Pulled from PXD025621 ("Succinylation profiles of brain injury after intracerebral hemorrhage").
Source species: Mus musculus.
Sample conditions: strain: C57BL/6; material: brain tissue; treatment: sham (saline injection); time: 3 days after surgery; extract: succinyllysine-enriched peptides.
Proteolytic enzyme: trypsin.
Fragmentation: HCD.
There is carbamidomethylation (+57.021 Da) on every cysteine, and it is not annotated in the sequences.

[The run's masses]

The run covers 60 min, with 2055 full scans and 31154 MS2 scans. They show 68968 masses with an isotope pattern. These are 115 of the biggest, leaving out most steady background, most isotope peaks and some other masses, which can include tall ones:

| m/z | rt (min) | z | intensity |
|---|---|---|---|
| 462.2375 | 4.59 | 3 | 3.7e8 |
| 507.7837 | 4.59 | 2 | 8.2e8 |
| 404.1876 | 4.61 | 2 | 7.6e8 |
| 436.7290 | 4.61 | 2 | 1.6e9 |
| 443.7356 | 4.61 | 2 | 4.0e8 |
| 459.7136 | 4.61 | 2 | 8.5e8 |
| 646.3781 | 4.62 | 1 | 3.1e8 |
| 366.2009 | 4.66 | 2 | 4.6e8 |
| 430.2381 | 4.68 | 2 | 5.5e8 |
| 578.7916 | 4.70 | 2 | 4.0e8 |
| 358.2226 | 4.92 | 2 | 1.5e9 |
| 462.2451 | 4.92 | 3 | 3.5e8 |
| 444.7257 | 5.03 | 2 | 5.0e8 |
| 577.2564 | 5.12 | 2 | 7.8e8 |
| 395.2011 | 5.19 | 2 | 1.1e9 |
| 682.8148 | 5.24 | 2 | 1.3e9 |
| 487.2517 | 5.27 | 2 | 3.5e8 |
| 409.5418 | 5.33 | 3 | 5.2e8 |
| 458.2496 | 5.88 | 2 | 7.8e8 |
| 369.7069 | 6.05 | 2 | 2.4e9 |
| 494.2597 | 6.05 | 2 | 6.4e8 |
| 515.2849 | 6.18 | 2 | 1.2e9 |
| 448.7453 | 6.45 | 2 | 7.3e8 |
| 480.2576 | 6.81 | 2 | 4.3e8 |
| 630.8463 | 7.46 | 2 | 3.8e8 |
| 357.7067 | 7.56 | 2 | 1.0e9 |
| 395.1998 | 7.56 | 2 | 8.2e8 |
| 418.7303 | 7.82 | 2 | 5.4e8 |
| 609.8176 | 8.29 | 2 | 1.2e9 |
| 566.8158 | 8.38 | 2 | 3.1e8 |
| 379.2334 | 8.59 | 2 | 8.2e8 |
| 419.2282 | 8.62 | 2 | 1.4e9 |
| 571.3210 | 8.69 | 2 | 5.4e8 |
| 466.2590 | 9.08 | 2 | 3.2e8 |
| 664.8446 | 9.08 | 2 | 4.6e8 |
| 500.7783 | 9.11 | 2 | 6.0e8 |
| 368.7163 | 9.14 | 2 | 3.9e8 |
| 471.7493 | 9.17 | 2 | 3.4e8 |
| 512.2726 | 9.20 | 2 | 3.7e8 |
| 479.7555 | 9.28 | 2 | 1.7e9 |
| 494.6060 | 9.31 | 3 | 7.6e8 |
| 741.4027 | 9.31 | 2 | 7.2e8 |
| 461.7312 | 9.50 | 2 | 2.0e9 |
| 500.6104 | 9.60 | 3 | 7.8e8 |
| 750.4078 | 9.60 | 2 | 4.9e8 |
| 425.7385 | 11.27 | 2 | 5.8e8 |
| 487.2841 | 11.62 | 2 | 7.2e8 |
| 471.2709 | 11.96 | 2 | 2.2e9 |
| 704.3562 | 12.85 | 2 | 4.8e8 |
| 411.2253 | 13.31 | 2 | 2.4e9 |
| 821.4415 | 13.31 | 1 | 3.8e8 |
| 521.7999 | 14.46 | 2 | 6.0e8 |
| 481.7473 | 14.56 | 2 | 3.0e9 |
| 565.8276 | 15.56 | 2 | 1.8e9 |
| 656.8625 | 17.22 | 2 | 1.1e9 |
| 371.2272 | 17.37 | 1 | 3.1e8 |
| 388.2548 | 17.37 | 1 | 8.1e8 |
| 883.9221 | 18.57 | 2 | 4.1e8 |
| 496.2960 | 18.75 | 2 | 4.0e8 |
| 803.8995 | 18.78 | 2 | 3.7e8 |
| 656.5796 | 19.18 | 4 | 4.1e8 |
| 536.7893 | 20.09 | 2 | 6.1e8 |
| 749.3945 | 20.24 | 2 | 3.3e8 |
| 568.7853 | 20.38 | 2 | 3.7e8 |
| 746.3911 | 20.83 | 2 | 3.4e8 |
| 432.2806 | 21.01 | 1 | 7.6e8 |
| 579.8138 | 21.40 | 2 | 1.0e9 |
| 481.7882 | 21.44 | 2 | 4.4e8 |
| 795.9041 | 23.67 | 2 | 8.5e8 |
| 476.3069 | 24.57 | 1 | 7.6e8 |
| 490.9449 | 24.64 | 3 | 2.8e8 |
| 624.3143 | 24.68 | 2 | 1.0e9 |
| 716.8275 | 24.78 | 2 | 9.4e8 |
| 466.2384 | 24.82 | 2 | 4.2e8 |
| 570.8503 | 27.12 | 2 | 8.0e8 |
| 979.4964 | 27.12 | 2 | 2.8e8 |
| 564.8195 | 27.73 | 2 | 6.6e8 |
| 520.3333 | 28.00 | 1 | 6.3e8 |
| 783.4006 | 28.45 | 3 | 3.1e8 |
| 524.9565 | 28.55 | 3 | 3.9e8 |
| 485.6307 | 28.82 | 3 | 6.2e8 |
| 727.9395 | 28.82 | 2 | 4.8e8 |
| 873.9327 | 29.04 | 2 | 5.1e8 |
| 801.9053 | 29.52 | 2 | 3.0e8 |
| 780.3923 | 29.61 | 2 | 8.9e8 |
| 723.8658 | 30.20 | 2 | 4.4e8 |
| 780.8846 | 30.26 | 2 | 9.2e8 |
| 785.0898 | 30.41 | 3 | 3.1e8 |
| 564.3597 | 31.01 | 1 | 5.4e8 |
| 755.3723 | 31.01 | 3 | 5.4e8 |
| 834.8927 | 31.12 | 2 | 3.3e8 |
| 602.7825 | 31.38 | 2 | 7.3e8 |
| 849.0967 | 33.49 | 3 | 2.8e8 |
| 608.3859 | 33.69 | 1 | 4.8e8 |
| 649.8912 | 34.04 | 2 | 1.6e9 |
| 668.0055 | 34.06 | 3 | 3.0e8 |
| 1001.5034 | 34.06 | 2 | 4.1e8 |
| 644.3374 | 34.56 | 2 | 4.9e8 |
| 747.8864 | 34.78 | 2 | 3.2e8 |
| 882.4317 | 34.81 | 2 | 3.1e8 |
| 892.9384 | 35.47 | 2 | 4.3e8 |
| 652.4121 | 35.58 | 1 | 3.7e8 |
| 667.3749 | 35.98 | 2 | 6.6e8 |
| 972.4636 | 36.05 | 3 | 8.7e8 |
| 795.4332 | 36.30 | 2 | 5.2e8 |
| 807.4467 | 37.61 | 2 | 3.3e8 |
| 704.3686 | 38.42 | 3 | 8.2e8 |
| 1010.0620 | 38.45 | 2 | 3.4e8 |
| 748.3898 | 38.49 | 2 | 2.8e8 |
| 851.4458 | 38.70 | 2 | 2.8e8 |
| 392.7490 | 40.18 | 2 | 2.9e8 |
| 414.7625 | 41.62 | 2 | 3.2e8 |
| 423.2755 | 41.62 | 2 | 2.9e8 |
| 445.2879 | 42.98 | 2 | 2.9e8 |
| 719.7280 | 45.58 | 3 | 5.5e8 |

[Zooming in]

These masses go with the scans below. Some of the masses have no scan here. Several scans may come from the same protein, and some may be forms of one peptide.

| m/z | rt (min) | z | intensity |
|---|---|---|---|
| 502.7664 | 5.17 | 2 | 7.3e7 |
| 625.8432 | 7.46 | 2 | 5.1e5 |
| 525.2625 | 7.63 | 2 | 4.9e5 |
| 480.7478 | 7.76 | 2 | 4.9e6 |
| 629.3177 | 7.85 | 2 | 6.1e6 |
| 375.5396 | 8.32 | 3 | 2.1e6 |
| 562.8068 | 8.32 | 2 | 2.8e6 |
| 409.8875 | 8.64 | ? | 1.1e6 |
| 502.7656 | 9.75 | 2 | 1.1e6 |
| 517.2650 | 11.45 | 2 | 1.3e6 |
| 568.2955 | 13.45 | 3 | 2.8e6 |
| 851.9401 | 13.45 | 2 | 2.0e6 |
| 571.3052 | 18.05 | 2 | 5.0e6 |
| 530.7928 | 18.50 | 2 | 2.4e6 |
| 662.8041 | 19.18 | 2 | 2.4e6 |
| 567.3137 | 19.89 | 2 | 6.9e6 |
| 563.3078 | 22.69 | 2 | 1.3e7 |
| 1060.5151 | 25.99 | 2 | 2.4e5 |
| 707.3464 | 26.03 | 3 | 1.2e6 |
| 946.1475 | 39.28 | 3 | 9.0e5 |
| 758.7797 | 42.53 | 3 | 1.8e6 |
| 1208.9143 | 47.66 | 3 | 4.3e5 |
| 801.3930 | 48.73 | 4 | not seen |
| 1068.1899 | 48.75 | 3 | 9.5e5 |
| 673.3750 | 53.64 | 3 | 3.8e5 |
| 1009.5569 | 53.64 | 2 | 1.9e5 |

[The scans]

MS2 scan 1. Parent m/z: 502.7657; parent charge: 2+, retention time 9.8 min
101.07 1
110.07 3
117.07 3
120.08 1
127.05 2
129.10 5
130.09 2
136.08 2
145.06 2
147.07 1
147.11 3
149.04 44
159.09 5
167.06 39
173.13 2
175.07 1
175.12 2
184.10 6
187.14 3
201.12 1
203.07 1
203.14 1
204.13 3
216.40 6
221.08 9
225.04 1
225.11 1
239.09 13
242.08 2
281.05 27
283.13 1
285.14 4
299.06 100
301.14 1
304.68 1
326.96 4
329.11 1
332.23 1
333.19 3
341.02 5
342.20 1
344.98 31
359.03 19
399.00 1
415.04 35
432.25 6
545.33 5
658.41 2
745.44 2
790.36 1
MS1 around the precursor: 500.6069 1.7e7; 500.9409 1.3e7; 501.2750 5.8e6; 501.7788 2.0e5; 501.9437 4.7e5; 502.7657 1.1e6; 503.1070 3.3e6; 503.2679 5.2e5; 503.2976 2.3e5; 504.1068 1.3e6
Sequence: GSDSLIK(succ)GK (0.90)
Protein: Prohibitin-2 (Phb2, O35129)
Peaks accounted for: y(1) +K 147.11 | y(2) +G 204.13 | y(3) +K(succ) 432.25 | y(4) +I 545.33 | y(5) +L 658.41 | y(6) +S 745.44 | b(2) +GS 145.06 | y(1)-H2O 129.10 | y(1)-NH3 130.09 | b(2)-H2O 127.05 | b(3)-H2O 242.08 | b(4)-H2O 329.11 | a(2) 117.07

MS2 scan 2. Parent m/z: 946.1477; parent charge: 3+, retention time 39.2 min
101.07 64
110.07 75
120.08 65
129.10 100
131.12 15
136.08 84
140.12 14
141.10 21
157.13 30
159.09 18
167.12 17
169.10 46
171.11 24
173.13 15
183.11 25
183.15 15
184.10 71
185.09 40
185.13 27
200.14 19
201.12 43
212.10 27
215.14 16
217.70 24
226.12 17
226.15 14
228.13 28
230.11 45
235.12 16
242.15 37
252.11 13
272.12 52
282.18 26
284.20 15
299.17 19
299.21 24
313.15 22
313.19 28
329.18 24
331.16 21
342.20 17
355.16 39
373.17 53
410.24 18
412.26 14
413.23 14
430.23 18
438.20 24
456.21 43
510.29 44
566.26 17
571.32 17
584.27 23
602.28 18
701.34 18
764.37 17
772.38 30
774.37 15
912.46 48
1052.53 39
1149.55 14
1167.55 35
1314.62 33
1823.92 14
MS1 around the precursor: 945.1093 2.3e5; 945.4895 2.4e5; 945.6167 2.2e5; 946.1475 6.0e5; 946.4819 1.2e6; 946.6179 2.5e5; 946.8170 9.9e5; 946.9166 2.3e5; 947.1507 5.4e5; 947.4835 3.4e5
Sequence: unassigned

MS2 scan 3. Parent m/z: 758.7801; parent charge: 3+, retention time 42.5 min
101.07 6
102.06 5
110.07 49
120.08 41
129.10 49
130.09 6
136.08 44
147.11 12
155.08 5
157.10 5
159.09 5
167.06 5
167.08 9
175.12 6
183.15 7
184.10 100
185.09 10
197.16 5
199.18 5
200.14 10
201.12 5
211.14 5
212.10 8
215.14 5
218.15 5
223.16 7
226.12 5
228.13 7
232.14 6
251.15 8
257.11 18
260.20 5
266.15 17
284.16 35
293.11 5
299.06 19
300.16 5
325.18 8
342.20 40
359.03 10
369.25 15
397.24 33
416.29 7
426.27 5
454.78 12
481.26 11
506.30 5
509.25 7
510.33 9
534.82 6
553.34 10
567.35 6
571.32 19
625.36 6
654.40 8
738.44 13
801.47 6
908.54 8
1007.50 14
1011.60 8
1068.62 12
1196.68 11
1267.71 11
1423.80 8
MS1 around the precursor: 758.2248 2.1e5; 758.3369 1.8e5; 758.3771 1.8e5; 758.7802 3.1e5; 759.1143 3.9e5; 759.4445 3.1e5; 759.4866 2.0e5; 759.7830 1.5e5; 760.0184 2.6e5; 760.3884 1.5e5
Sequence: LK(succ)PSVIIGVAGAGPLFTHGVIK (0.99)
Protein: NAD-dependent malic enzyme, mitochondrial (Me2, Q99KE1)
Peaks accounted for: y(1) +K 147.11 | y(2) +I 260.20 | y(4) +GV 416.29 | y(5) +H 553.34 | y(6) +T 654.40 | y(7) +F 801.47 | y(9) +PL 1011.60 | y(9) 2+ 506.30 | y(10) +G 1068.62 | y(10) 2+ 534.82 | y(12) +GA 1196.68 | y(13) +A 1267.71 | y(15) +GV 1423.80 | b(2) +LK(succ) 342.20 | b(5) +PSV 625.36 | b(6) +I 738.44 | b(7) 2+ +I 426.27 | b(8) +G 908.54 | b(8) 2+ 454.78 | y(1)-H2O 129.10 | y(1)-NH3 130.09 | b(2)-NH3 325.18 | AGP internal 226.12 | GVA internal 228.13 | PSV-H2O internal 266.15 | PSV internal 284.16 | PSVI internal 397.24 | PSVII internal 510.33 | PSVIIG internal 567.35 | imm H 110.07 | imm F 120.08

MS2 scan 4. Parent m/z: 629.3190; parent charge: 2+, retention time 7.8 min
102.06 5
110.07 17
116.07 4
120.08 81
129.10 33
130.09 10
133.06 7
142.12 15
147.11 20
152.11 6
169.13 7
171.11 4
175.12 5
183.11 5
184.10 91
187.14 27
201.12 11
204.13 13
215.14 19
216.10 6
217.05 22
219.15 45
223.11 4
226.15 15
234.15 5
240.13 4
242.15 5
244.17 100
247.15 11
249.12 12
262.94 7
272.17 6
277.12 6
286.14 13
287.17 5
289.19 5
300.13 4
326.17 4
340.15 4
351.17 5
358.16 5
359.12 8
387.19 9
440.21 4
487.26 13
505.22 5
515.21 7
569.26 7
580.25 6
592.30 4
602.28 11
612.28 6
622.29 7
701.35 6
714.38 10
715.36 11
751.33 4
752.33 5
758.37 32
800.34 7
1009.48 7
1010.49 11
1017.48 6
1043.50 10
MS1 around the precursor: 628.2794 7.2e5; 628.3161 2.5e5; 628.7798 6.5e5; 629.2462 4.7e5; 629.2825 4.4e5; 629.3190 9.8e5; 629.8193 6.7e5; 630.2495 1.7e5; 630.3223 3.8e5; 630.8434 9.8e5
Sequence: LTGK(succ)GVDQDPK (0.99)
Protein: Cadherin-13 (Cdh13, Q9WTR5)
Peaks accounted for: y(1) +K 147.11 | y(2) +P 244.17 | y(4) +QD 487.26 | y(5) +D 602.28 | y(6) +V 701.35 | y(7) +G 758.37 | y(9) +GK(succ) 1043.50 | b(2) +LT 215.14 | y(1)-H2O 129.10 | y(1)-NH3 130.09 | y(2)-H2O 226.15 | a(2) 187.14 | DQD internal 359.12 | TGK(succ) internal 387.19

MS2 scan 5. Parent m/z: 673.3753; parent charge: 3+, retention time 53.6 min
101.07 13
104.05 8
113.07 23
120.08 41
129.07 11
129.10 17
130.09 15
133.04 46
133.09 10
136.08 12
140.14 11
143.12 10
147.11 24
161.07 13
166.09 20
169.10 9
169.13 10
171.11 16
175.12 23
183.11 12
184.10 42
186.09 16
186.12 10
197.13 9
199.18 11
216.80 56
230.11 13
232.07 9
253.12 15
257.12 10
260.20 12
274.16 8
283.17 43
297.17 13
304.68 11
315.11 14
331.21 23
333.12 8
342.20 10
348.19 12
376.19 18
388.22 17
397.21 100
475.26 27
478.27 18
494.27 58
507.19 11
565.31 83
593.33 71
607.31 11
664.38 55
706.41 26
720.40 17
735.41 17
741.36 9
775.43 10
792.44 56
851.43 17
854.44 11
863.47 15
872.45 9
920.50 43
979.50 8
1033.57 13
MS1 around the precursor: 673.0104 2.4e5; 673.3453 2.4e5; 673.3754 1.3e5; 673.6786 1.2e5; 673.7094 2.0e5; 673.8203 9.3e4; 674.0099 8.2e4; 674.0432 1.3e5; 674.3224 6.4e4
Sequence: GMGTALK(succ)LLLGAGAVAYGVR (0.99)
Protein: Prohibitin-2 (Phb2, O35129)
Peaks accounted for: y(1) +R 175.12 | y(3) +GV 331.21 | y(4) +Y 494.27 | y(5) +A 565.31 | y(6) +V 664.38 | y(7) +A 735.41 | y(8) +G 792.44 | y(9) +A 863.47 | y(10) +G 920.50 | y(11) +L 1033.57 | b(8) 872.45 | b(7)-H2O 741.36 | b(8)-H2O 854.44 | a(2) 161.07 | GAG internal 186.09 | GTA internal 230.11 | GAGA internal 257.12 | imm M 104.05 | imm Y 136.08

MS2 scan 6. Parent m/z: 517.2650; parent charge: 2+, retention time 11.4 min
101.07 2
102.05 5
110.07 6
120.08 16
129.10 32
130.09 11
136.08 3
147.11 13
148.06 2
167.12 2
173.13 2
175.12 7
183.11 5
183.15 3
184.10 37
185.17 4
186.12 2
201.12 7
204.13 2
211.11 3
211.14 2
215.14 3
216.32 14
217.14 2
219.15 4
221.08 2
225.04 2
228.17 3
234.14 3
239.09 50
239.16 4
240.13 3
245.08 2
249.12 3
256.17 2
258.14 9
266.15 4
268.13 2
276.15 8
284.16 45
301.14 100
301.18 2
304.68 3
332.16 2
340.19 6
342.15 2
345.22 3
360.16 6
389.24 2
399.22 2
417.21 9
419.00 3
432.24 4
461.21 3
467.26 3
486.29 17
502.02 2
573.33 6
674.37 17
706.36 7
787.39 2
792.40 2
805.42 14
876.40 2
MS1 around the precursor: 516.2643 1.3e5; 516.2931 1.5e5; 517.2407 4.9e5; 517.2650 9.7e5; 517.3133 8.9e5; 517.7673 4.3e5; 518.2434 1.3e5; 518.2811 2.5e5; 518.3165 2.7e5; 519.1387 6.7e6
Sequence: K(succ)MTSPLEK (0.99)
Protein: NAD-dependent malic enzyme, mitochondrial (Me2, Q99KE1)
Peaks accounted for: y(1) +K 147.11 | y(2) +E 276.15 | y(3) +L 389.24 | y(4) +P 486.29 | y(5) +S 573.33 | y(6) +T 674.37 | y(7) +M 805.42 | b(2) +K(succ)M 360.16 | b(3) +T 461.21 | y(1)-H2O 129.10 | y(1)-NH3 130.09 | y(2)-H2O 258.14 | y(7)-H2O 787.39 | b(2)-H2O 342.15 | a(1) 201.12 | a(2) 332.16 | PLE internal 340.19 | TSPL internal 399.22 | imm E 102.05

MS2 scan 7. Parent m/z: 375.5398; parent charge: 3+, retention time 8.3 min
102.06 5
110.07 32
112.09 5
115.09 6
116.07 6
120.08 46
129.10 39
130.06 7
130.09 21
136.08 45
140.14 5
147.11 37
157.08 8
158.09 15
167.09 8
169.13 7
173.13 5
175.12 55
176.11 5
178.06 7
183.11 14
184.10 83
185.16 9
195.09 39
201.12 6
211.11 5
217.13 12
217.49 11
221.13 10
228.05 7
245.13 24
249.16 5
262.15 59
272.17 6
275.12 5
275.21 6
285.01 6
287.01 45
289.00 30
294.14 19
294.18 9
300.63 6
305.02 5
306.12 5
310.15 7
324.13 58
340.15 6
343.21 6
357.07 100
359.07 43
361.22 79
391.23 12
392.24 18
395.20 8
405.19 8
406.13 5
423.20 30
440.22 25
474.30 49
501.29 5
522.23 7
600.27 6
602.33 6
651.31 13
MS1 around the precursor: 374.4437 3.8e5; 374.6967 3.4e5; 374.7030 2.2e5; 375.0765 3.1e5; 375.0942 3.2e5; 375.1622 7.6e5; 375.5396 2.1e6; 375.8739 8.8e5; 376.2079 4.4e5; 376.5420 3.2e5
Sequence: GHEVK(succ)LVSR (0.99)
Protein: Epimerase family protein SDR39U1 (Sdr39u1, Q5M8N4)
Peaks accounted for: y(1) +R 175.12 | y(2) +S 262.15 | y(3) +V 361.22 | y(4) +L 474.30 | b(2) +GH 195.09 | b(3) +E 324.13 | b(4) +V 423.20 | b(5) +K(succ) 651.31 | y(1)-NH3 158.09 | y(2)-NH3 245.13 | y(3)-H2O 343.21 | y(6)-H2O 2+ 392.24 | b(3)-H2O 306.12 | b(4)-H2O 405.19 | a(2) 167.09 | a(4) 395.20 | imm E 102.06 | imm H 110.07 | imm R-NH3 112.09

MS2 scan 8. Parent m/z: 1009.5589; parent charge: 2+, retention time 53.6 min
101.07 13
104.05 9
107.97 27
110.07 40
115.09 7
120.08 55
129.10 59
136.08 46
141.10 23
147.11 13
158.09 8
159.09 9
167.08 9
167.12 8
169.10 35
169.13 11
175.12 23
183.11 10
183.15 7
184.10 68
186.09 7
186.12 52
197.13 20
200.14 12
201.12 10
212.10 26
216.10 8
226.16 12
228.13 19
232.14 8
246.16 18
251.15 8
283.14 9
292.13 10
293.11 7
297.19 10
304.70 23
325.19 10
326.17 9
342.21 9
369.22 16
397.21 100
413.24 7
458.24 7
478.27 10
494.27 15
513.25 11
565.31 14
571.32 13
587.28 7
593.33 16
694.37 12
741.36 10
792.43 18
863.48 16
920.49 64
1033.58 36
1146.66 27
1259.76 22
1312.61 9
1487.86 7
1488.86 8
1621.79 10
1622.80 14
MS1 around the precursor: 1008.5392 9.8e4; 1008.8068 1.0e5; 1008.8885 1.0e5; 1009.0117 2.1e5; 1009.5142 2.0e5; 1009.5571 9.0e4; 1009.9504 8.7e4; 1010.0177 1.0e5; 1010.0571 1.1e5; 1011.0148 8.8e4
The same neutral mass as scan 5, at another charge and at about the same time. Shared peaks include that scan's y(1), y(4), y(5), y(8), y(9), y(10) and y(11).
Sequence: GMGTALK(succ)LLLGAGAVAYGVR (0.99)
Protein: Prohibitin-2 (Phb2, O35129)
Peaks accounted for: y(1) +R 175.12 | y(4) +YGV 494.27 | y(5) +A 565.31 | y(8) +GAV 792.43 | y(9) +A 863.48 | y(10) +G 920.49 | y(11) +L 1033.58 | y(12) +L 1146.66 | y(13) +L 1259.76 | y(14) +K(succ) 1487.86 | y(1)-NH3 158.09 | b(6)-H2O 513.25 | b(7)-H2O 741.36 | GAG internal 186.09 | GAV internal 228.13 | AYG internal 292.13 | ALK(succ) internal 413.24 | imm M 104.05 | imm Y 136.08 | y(14) iso1 1488.86

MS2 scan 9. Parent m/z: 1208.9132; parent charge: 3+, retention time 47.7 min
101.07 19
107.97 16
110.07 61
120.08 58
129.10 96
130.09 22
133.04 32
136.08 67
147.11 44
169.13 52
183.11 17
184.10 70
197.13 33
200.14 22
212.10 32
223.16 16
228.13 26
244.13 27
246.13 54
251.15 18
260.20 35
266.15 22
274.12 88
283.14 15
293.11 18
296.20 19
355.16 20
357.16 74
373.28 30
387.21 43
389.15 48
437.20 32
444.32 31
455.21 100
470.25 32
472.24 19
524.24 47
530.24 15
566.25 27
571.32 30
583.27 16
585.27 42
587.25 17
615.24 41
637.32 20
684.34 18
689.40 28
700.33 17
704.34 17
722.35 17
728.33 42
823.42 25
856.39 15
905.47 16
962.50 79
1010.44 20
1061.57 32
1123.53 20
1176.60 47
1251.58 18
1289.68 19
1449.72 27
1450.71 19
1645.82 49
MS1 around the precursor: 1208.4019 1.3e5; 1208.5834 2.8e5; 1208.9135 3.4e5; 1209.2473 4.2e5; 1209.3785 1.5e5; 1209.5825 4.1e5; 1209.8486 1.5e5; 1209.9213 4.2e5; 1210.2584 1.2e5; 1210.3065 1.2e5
Sequence: LCLYTACAGIQPEK(succ)CLPVCIDVGTDNMALLK as its M+1 isotope (0.90)
Protein: NAD-dependent malic enzyme, mitochondrial (Me2, Q99KE1)
Peaks accounted for: y(1) +K 147.11 | y(2) +L 260.20 | y(3) +L 373.28 | y(4) +A 444.32 | y(6) +NM 689.40 | y(8) +TD 905.47 | y(9) +G 962.50 | y(10) +V 1061.57 | y(11) +D 1176.60 | y(12) +I 1289.68 | y(13) +C 1449.72 | y(15) +PV 1645.82 | y(15) 2+ 823.42 | b(2) +LC 274.12 | b(3) +L 387.21 | b(6) +YTA 722.35 | b(9) +CAG 1010.44 | b(10) +I 1123.53 | b(11) +Q 1251.58 | y(1)-H2O 129.10 | y(1)-NH3 130.09 | b(6)-H2O 704.34 | a(2) 246.13 | PVC internal 357.16 | CID internal 389.15 | PEK(succ) internal 455.21 | CLPV internal 470.25 | PVCID internal 585.27 | PEK(succ)C internal 615.24 | PVCIDV internal 684.34 | PEK(succ)CL internal 728.33 | imm Q 101.07 | imm C(cam) 133.04 | imm Y 136.08

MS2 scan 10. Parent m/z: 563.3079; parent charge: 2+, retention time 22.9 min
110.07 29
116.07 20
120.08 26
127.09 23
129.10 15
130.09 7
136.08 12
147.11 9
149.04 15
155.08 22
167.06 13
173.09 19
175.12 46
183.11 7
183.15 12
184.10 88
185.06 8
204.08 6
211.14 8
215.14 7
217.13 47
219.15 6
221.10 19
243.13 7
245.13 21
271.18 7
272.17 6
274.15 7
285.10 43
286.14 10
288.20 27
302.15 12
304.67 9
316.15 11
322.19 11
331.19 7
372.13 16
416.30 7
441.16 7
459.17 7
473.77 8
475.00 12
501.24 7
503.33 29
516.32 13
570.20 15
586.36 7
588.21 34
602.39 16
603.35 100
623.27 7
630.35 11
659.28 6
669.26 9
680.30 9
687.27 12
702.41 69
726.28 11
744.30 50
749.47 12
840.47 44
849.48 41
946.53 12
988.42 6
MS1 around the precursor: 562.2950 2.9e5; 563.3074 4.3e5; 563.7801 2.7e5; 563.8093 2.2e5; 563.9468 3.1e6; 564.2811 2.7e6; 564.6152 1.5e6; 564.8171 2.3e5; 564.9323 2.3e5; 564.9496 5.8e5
Sequence: GK(succ)PLMLNPR (0.90)
Protein: NAD-dependent malic enzyme, mitochondrial (Me2, Q99KE1)
Peaks accounted for: y(1) +R 175.12 | y(2) +P 272.17 | y(7) 840.47 | b(2) +GK(succ) 286.14

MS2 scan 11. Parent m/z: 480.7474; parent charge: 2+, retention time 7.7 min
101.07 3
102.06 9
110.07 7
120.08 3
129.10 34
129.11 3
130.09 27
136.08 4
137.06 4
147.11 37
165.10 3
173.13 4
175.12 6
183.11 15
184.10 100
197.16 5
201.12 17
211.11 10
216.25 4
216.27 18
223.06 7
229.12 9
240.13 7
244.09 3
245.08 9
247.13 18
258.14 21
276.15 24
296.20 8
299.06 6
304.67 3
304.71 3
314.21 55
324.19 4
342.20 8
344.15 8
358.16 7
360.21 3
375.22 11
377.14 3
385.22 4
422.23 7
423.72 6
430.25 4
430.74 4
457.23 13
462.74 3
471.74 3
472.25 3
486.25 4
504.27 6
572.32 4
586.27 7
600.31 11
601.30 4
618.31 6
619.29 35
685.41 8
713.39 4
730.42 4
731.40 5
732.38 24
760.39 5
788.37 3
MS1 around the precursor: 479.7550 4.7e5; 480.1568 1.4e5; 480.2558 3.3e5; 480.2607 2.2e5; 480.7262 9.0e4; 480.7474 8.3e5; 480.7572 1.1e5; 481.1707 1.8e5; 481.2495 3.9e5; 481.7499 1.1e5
Sequence: K(succ)LDEEVK (0.95)
Protein: Ubiquitin carboxyl-terminal hydrolase 16 (Usp16, Q99LG0) (or a close relative)
Peaks accounted for: y(1) +K 147.11 | y(3) +EV 375.22 | y(4) +E 504.27 | y(5) +D 619.29 | y(6) +L 732.38 | b(2) +K(succ)L 342.20 | b(3) +D 457.23 | b(4) +E 586.27 | b(5) 2+ +E 358.16 | y(1)-H2O 129.10 | y(1)-NH3 130.09 | y(4)-H2O 486.25 | b(2)-H2O 324.19 | a(1) 201.12 | a(2) 314.21 | precursor-H2O 2+ 471.74 | imm E 102.06 | precursor-H2O 2+ iso1 472.25

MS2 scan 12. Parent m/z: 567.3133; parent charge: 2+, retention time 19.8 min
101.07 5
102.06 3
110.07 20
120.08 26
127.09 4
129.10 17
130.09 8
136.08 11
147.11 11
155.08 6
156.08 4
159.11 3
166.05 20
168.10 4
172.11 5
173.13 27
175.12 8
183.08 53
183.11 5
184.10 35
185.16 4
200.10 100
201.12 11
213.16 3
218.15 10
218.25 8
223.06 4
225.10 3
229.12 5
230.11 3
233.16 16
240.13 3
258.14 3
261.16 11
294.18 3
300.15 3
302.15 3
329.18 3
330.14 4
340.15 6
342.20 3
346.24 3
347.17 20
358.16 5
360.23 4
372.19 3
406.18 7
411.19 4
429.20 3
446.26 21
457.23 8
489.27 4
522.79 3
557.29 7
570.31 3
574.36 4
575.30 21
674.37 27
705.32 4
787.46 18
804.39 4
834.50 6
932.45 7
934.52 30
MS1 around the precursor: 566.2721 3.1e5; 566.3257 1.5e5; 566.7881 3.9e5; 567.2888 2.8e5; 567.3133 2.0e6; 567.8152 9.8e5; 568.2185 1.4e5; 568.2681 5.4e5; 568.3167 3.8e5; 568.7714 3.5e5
Sequence: AQFLVEK(succ)AK (0.99)
Protein: Prohibitin-2 (Phb2, O35129)
Peaks accounted for: y(1) +K 147.11 | y(2) +A 218.15 | y(3) +K(succ) 446.26 | y(4) +E 575.30 | y(5) +V 674.37 | y(6) +L 787.46 | y(7) +F 934.52 | b(2) +AQ 200.10 | b(3) +F 347.17 | y(1)-H2O 129.10 | y(1)-NH3 130.09 | y(2)-NH3 201.12 | y(4)-H2O 557.29 | y(8)-H2O 2+ 522.79 | b(2)-NH3 183.08 | b(3)-NH3 330.14 | a(2) 172.11 | LV-CO internal 185.16 | LV internal 213.16 | VE internal 229.12 | FL-CO internal 233.16 | FL internal 261.16 | K(succ)A internal 300.15 | LVE internal 342.20 | FLV internal 360.23 | EK(succ)A-H2O internal 411.19 | EK(succ)A internal 429.20 | VEK(succ) internal 457.23 | FLVE internal 489.27 | LVEK(succ) internal 570.31 | imm Q 101.07 | imm E 102.06 | imm F 120.08

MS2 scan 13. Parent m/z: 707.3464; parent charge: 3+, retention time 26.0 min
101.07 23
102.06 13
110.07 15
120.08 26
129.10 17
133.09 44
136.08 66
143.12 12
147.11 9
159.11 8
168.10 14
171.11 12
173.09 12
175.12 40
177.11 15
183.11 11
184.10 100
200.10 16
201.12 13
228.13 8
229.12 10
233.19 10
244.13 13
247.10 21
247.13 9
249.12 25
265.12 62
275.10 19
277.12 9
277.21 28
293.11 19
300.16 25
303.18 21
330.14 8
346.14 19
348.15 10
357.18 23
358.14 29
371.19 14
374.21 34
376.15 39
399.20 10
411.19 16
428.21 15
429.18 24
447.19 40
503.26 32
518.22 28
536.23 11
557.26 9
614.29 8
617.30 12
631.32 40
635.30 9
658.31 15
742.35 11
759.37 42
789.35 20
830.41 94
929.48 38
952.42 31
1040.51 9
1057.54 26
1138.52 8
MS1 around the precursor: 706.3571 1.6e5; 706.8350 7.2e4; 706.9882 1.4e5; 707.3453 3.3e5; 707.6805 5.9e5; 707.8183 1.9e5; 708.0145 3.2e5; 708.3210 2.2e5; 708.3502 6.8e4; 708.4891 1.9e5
Sequence: EYTAAVEAK(succ)QVAQQEAQR (0.99)
Protein: Prohibitin-2 (Phb2, O35129)
Peaks accounted for: y(1) +R 175.12 | y(2) +Q 303.18 | y(3) +A 374.21 | y(4) +E 503.26 | y(5) +Q 631.32 | y(6) +Q 759.37 | y(7) +A 830.41 | y(8) +V 929.48 | y(9) +Q 1057.54 | b(2) +EY 293.11 | b(5) +TAA 536.23 | b(6) +V 635.30 | y(5)-NH3 614.29 | y(6)-NH3 742.35 | y(6)-H2O 2+ 371.19 | y(9)-NH3 1040.51 | b(2)-H2O 275.10 | b(3)-H2O 376.15 | b(4)-H2O 447.19 | b(5)-H2O 518.22 | b(6)-H2O 617.30 | a(1) 102.06 | a(2) 265.12 | AV-CO internal 143.12 | AV internal 171.11 | TA internal 173.09 | AQ internal 200.10 | VE-CO internal 201.12 | QV internal 228.13 | VE internal 229.12 | TAA internal 244.13 | AK(succ) internal 300.16 | K(succ)Q internal 357.18 | AK(succ)Q internal 428.21 | imm Q 101.07 | imm Y 136.08

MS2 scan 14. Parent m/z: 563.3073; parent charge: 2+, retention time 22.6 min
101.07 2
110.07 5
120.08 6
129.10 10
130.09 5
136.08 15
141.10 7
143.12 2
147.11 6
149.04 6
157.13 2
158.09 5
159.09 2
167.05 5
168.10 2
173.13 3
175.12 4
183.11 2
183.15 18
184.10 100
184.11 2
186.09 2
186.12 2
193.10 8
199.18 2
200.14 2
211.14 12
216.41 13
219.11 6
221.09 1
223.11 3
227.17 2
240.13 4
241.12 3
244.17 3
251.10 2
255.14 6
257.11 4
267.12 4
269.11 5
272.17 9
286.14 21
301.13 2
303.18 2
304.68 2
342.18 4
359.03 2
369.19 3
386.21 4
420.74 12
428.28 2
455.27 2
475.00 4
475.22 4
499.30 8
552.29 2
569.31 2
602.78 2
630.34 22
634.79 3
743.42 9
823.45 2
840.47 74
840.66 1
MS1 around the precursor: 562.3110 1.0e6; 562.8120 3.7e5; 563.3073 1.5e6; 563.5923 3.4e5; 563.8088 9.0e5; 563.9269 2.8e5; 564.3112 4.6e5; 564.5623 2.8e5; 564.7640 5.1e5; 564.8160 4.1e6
The same precursor as scan 10 and at about the same time. Shared peaks include that scan's b(2), y(1), y(2) and y(7).
Sequence: GK(succ)PLMLNPR (0.99)
Protein: NAD-dependent malic enzyme, mitochondrial (Me2, Q99KE1)
Peaks accounted for: y(1) +R 175.12 | y(2) +P 272.17 | y(3) +N 386.21 | y(4) +L 499.30 | y(5) +M 630.34 | y(6) +L 743.42 | y(7) +P 840.47 | y(7) 2+ 420.74 | b(2) +GK(succ) 286.14 | y(1)-NH3 158.09 | y(2)-NH3 255.14 | y(3)-NH3 369.19 | y(7)-NH3 823.45 | b(2)-NH3 269.11 | PLM internal 342.18 | PLML internal 455.27 | PLMLN internal 569.31

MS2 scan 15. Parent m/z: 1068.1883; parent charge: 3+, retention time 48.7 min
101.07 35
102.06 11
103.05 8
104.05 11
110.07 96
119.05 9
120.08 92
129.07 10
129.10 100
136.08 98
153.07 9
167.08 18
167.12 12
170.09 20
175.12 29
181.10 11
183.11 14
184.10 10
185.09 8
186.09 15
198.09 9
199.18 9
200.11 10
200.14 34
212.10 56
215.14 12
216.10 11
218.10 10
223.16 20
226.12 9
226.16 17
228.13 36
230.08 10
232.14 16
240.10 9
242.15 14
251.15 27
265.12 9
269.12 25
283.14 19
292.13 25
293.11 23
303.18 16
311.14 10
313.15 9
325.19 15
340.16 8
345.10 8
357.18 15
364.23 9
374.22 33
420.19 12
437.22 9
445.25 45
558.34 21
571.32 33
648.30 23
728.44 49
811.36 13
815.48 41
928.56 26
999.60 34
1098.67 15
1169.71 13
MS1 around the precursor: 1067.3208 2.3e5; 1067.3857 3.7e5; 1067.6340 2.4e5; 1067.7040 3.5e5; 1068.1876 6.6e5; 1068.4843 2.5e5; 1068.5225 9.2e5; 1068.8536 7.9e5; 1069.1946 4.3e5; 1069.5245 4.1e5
Sequence: YQQK(succ)YCTFNDDIQGTAAVALSGLLAAQR (0.99)
Protein: NAD-dependent malic enzyme, mitochondrial (Me2, Q99KE1)
Peaks accounted for: y(1) +R 175.12 | y(2) +Q 303.18 | y(3) +A 374.22 | y(4) +A 445.25 | y(5) +L 558.34 | y(7) +GL 728.44 | y(8) +S 815.48 | y(9) +L 928.56 | y(10) +A 999.60 | y(11) +V 1098.67 | y(12) +A 1169.71 | b(2) +YQ 292.13 | b(3) +Q 420.19 | b(4) +K(succ) 648.30 | b(5) +Y 811.36 | AAV internal 242.15 | NDD internal 345.10 | DIQ internal 357.18 | imm Q 101.07 | imm F 120.08 | imm Y 136.08

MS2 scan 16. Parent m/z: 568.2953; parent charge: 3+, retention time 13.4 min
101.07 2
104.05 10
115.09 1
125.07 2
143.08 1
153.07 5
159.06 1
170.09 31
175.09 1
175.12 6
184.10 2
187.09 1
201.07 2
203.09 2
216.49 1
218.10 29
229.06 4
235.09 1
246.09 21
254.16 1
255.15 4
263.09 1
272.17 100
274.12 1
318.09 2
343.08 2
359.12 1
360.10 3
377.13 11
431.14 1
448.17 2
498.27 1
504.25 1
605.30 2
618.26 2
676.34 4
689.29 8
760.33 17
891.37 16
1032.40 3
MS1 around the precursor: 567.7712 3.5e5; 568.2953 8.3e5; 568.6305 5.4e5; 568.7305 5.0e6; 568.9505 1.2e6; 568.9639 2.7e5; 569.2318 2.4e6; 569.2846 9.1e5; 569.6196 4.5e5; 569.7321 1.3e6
Sequence: AAQNISK(succ)TIATSQNR (0.90)
Protein: Prohibitin-2 (Phb2, O35129)
Peaks accounted for: y(1) +R 175.12 | y(4) +SQN 504.25 | y(5) +T 605.30 | y(6) +A 676.34 | b(2) +AA 143.08 | b(5) +QNI 498.27 | b(2)-H2O 125.07 | a(2) 115.09 | imm Q 101.07

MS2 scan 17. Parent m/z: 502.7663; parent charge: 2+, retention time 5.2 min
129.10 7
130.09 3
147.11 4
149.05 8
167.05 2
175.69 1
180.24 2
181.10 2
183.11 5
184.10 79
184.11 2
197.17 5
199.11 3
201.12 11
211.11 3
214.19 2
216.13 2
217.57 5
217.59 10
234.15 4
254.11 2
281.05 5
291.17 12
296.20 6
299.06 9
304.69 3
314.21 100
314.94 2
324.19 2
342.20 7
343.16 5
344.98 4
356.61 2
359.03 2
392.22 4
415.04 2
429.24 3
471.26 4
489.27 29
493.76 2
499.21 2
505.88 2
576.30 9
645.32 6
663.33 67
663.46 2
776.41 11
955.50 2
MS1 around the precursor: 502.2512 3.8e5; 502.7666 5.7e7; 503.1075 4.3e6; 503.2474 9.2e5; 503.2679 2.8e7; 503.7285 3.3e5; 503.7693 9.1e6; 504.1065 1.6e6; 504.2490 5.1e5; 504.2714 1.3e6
Sequence: K(succ)ISSPTGSK (0.99)
Protein: Prohibitin-2 (Phb2, O35129)
Peaks accounted for: y(1) +K 147.11 | y(2) +S 234.15 | y(3) +G 291.17 | y(4) +T 392.22 | y(5) +P 489.27 | y(6) +S 576.30 | y(7) +S 663.33 | y(8) +I 776.41 | b(2) +K(succ)I 342.20 | b(3) +S 429.24 | y(1)-H2O 129.10 | y(1)-NH3 130.09 | y(2)-H2O 216.13 | y(5)-H2O 471.26 | y(7)-H2O 645.32 | b(2)-H2O 324.19 | a(1) 201.12 | a(2) 314.21 | PT-H2O internal 181.10 | PT internal 199.11 | SPTG internal 343.16

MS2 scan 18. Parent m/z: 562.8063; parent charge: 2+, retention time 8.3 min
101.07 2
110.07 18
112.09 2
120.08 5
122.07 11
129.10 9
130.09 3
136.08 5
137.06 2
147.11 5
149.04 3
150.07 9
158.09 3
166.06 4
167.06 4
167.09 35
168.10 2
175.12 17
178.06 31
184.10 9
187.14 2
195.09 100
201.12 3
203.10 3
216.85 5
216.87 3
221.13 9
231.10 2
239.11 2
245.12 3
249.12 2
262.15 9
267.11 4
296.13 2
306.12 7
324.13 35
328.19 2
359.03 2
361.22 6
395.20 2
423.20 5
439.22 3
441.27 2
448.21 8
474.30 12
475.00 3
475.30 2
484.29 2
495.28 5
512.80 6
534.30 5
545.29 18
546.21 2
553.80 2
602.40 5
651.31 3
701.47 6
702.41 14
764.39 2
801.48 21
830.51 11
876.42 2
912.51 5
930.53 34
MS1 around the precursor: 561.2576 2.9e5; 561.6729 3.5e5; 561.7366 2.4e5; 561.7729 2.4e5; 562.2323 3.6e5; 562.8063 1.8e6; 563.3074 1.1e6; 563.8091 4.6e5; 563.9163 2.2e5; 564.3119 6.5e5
Same neutral mass as scan 7, at another charge and at about the same time. Shared peaks include that scan's b(2), b(3), b(4), b(5), y(1), y(2), y(3) and y(4).
Sequence: GHEVK(succ)LVSR (0.99)
Protein: Epimerase family protein SDR39U1 (Sdr39u1, Q5M8N4)
Peaks accounted for: y(1) +R 175.12 | y(2) +S 262.15 | y(3) +V 361.22 | y(4) +L 474.30 | y(5) +K(succ) 702.41 | y(6) +V 801.48 | y(7) +E 930.53 | y(8) 2+ +H 534.30 | b(2) +GH 195.09 | b(3) +E 324.13 | b(4) +V 423.20 | b(5) +K(succ) 651.31 | b(6) +L 764.39 | y(1)-NH3 158.09 | y(2)-NH3 245.12 | y(7)-H2O 912.51 | b(3)-H2O 306.12 | a(2) 167.09 | a(3) 296.13 | a(4) 395.20 | precursor-H2O 2+ 553.80 | HE-CO internal 239.11 | HE internal 267.11 | VK(succ) internal 328.19 | VK(succ)L internal 441.27 | imm H 110.07 | imm R-NH3 112.09

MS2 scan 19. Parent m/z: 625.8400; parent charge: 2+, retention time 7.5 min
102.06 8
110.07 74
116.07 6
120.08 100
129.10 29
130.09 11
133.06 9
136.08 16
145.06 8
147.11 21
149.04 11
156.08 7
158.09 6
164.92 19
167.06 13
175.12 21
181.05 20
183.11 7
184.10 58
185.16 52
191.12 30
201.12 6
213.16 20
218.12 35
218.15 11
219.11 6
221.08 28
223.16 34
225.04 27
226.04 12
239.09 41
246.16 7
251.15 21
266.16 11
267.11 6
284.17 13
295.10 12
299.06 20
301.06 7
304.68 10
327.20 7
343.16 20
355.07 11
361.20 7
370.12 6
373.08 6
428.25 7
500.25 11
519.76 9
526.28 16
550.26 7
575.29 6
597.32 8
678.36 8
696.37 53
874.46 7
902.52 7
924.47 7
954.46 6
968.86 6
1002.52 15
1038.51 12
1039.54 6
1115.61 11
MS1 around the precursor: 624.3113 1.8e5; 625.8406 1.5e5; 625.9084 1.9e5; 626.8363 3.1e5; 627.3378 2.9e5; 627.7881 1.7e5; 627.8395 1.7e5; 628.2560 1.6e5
Sequence: VINK(succ)PVSEHK (0.99)
Protein: NAD-dependent malic enzyme, mitochondrial (Me2, Q99KE1)
Peaks accounted for: y(1) +K 147.11 | y(2) +H 284.17 | y(4) +SE 500.25 | y(6) +PV 696.37 | y(7) +K(succ) 924.47 | y(8) +N 1038.51 | y(8) 2+ 519.76 | b(2) +VI 213.16 | b(3) +N 327.20 | y(1)-H2O 129.10 | y(1)-NH3 130.09 | y(2)-H2O 266.16 | y(6)-H2O 678.36 | a(2) 185.16 | PVSEH internal 550.26 | imm E 102.06 | imm H 110.07

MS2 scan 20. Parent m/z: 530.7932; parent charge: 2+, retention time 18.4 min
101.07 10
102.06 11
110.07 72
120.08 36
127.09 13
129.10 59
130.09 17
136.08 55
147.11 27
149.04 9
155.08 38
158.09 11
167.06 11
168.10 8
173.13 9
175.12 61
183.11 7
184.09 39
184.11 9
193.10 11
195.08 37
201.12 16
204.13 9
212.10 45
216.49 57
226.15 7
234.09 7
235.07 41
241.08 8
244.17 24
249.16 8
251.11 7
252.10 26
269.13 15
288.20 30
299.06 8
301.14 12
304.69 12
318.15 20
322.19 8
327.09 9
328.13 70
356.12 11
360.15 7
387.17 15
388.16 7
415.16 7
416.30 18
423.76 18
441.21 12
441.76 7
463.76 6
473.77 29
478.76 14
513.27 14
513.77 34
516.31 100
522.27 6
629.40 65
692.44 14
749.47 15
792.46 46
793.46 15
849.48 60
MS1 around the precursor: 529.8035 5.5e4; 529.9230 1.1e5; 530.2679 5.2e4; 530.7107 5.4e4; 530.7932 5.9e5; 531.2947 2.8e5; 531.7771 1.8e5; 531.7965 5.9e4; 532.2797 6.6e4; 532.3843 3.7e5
Sequence: NPGYIK(succ)LR (0.99)
Protein: Prohibitin-2 (Phb2, O35129)
Peaks accounted for: y(1) +R 175.12 | y(2) +L 288.20 | y(3) +K(succ) 516.31 | y(4) +I 629.40 | y(5) +Y 792.46 | y(6) +G 849.48 | y(7) 2+ +P 473.77 | b(2) +NP 212.10 | b(3) +G 269.13 | y(1)-NH3 158.09 | b(2)-NH3 195.08 | b(3)-H2O 251.11 | b(3)-NH3 252.10 | b(4)-NH3 415.16 | PG-CO internal 127.09 | PG internal 155.08 | PGY internal 318.15 | imm Y 136.08

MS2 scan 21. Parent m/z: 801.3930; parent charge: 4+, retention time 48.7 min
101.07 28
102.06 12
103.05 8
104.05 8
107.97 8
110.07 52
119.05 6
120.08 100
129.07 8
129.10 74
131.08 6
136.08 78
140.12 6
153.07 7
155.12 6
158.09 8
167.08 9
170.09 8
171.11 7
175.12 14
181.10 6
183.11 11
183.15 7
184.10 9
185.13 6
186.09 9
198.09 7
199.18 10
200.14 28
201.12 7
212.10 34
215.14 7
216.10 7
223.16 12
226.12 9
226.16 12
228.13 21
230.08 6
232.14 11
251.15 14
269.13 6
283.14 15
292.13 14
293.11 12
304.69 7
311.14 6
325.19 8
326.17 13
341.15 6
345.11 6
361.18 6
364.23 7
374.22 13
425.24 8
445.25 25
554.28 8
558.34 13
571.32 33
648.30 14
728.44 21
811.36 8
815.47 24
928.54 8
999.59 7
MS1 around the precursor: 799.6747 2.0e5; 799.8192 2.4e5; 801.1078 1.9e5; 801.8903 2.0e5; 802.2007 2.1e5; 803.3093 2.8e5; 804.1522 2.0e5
The same neutral mass as scan 15, at another charge and at about the same time. Shared peaks include scan 15's b(5), y(1), y(3), y(4), y(5), y(7), y(8) and y(10).
Sequence: YQQK(succ)YCTFNDDIQGTAAVALSGLLAAQR (0.90)
Protein: NAD-dependent malic enzyme, mitochondrial (Me2, Q99KE1)
Peaks accounted for: y(1) +R 175.12 | y(3) +AQ 374.22 | y(4) +A 445.25 | y(5) +L 558.34 | y(7) +GL 728.44 | y(8) +S 815.47 | y(10) +AL 999.59 | b(2) +YQ 292.13 | b(4) +QK(succ) 648.30 | b(5) +Y 811.36 | y(1)-NH3 158.09 | NDD internal 345.11 | imm Q 101.07 | imm F 120.08 | imm Y 136.08

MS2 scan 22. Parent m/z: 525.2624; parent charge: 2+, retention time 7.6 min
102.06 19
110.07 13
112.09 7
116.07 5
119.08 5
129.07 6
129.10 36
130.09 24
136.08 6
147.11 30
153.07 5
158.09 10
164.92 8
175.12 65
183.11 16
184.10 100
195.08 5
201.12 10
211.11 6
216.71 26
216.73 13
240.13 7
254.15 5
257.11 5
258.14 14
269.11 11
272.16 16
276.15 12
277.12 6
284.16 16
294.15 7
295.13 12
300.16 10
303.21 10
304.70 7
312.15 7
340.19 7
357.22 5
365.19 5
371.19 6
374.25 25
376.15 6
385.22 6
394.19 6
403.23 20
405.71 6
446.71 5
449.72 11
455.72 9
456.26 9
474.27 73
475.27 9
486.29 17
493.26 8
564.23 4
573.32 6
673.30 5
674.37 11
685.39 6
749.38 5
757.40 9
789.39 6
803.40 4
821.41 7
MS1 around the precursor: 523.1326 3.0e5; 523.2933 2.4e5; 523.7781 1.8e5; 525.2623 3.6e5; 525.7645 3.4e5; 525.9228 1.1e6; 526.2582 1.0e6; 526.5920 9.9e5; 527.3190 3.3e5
Relative to scan 6, this peptide measures about 15.99 Da heavier. The peaks in common include that scan's y(1), y(2), y(4), y(5) and y(6). Moved by the same mass: that scan's b(2) to 376.15, y(7) to 821.41.
Sequence: K(succ)M(ox)TSPLEK (0.99)
Protein: NAD-dependent malic enzyme, mitochondrial (Me2, Q99KE1)
Peaks accounted for: y(1) +K 147.11 | y(2) +E 276.15 | y(4) +PL 486.29 | y(5) +S 573.32 | y(6) +T 674.37 | y(7) +M(ox) 821.41 | b(2) +K(succ)M(ox) 376.15 | y(1)-H2O 129.10 | y(1)-NH3 130.09 | y(2)-H2O 258.14 | y(7)-CH4SO 757.40 | y(7)-H2O 803.40 | b(2)-CH4SO 312.15 | a(1) 201.12 | precursor-CH4SO 2+ 493.26 | imm E 102.06

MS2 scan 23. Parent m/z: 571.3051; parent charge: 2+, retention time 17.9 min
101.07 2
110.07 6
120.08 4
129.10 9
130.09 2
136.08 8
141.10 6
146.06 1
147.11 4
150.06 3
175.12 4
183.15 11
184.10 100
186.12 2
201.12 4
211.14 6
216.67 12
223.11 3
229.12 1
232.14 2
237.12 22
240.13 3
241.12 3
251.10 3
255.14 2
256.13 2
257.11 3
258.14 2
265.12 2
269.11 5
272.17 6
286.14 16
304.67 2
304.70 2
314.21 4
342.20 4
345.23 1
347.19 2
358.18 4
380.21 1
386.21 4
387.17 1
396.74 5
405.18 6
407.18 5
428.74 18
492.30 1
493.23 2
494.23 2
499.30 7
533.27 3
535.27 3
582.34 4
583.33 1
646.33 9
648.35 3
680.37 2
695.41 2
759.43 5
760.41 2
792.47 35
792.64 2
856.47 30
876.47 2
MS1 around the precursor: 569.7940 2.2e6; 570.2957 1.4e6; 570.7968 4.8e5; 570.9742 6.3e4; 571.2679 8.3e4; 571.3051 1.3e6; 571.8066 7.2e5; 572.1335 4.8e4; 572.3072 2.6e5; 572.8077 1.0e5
Against scan 10, the neutral mass is about 15.99 Da heavier. Recurring here: scan 10's b(2), y(1) and y(2). Moved by the same mass: that scan's y(7) to 856.47.
Sequence: GK(succ)PLM(ox)LNPR (0.99)
Protein: NAD-dependent malic enzyme, mitochondrial (Me2, Q99KE1)
Peaks accounted for: y(1) +R 175.12 | y(2) +P 272.17 | y(3) +N 386.21 | y(4) +L 499.30 | y(5) +M(ox) 646.33 | y(6) +L 759.43 | y(6) 2+ 380.21 | y(7) +P 856.47 | y(7) 2+ 428.74 | b(2) +GK(succ) 286.14 | y(2)-NH3 255.14 | y(5)-CH4SO 582.34 | y(7)-CH4SO 792.47 | y(7)-CH4SO 2+ 396.74 | b(2)-NH3 269.11 | a(2) 258.14 | PLM(ox) internal 358.18

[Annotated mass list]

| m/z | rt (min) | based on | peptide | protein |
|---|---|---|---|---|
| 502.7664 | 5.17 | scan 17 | K(succ)ISSPTGSK | Phb2 |
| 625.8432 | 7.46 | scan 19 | VINK(succ)PVSEHK | Me2 |
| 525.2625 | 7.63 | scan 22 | K(succ)M(ox)TSPLEK | Me2 |
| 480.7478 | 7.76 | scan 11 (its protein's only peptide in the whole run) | K(succ)LDEEVK | Usp16 (or a close relative) (rests on one peptide) |
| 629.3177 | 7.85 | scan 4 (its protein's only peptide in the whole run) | LTGK(succ)GVDQDPK | Cdh13 (rests on one peptide) |
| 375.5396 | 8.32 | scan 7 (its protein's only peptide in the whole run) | GHEVK(succ)LVSR | Sdr39u1 (rests on one peptide) |
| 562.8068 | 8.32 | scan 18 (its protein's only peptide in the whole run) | GHEVK(succ)LVSR | Sdr39u1 (rests on one peptide) |
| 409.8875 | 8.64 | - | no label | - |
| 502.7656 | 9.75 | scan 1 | GSDSLIK(succ)GK | Phb2 |
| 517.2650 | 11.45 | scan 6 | K(succ)MTSPLEK | Me2 |
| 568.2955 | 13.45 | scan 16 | AAQNISK(succ)TIATSQNR | Phb2 |
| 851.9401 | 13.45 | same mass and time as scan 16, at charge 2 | AAQNISK(succ)TIATSQNR | Phb2 |
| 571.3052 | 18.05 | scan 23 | GK(succ)PLM(ox)LNPR | Me2 |
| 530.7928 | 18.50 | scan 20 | NPGYIK(succ)LR | Phb2 |
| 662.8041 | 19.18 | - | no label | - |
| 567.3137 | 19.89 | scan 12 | AQFLVEK(succ)AK | Phb2 |
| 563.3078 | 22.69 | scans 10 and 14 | GK(succ)PLMLNPR | Me2 |
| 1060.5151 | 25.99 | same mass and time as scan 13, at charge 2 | EYTAAVEAK(succ)QVAQQEAQR | Phb2 |
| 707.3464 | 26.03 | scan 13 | EYTAAVEAK(succ)QVAQQEAQR | Phb2 |
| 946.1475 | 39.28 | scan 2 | no label | - |
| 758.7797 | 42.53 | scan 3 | LK(succ)PSVIIGVAGAGPLFTHGVIK | Me2 |
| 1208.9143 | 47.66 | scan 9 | LCLYTACAGIQPEK(succ)CLPVCIDVGTDNMALLK as its M+1 isotope | Me2 |
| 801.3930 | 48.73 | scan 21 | YQQK(succ)YCTFNDDIQGTAAVALSGLLAAQR | Me2 |
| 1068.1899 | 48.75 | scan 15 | YQQK(succ)YCTFNDDIQGTAAVALSGLLAAQR | Me2 |
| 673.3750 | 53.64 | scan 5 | GMGTALK(succ)LLLGAGAVAYGVR | Phb2 |
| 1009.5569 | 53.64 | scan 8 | GMGTALK(succ)LLLGAGAVAYGVR | Phb2 |

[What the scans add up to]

- Scans 1, 5, 8, 12, 13, 16, 17 and 20: 7 peptides of Prohibitin-2 (Phb2, O35129). These scans cover residues 18-37, 89-97, 192-218, 245-252, 256-270 and 290-298 of its 299 residues.
- Scans 3, 6, 9, 10, 14, 15, 19, 21, 22 and 23: 6 peptides of NAD-dependent malic enzyme, mitochondrial (Me2, Q99KE1). These scans cover residues 25-33, 74-81, 184-214, 269-306 and 384-405 of its 589 residues.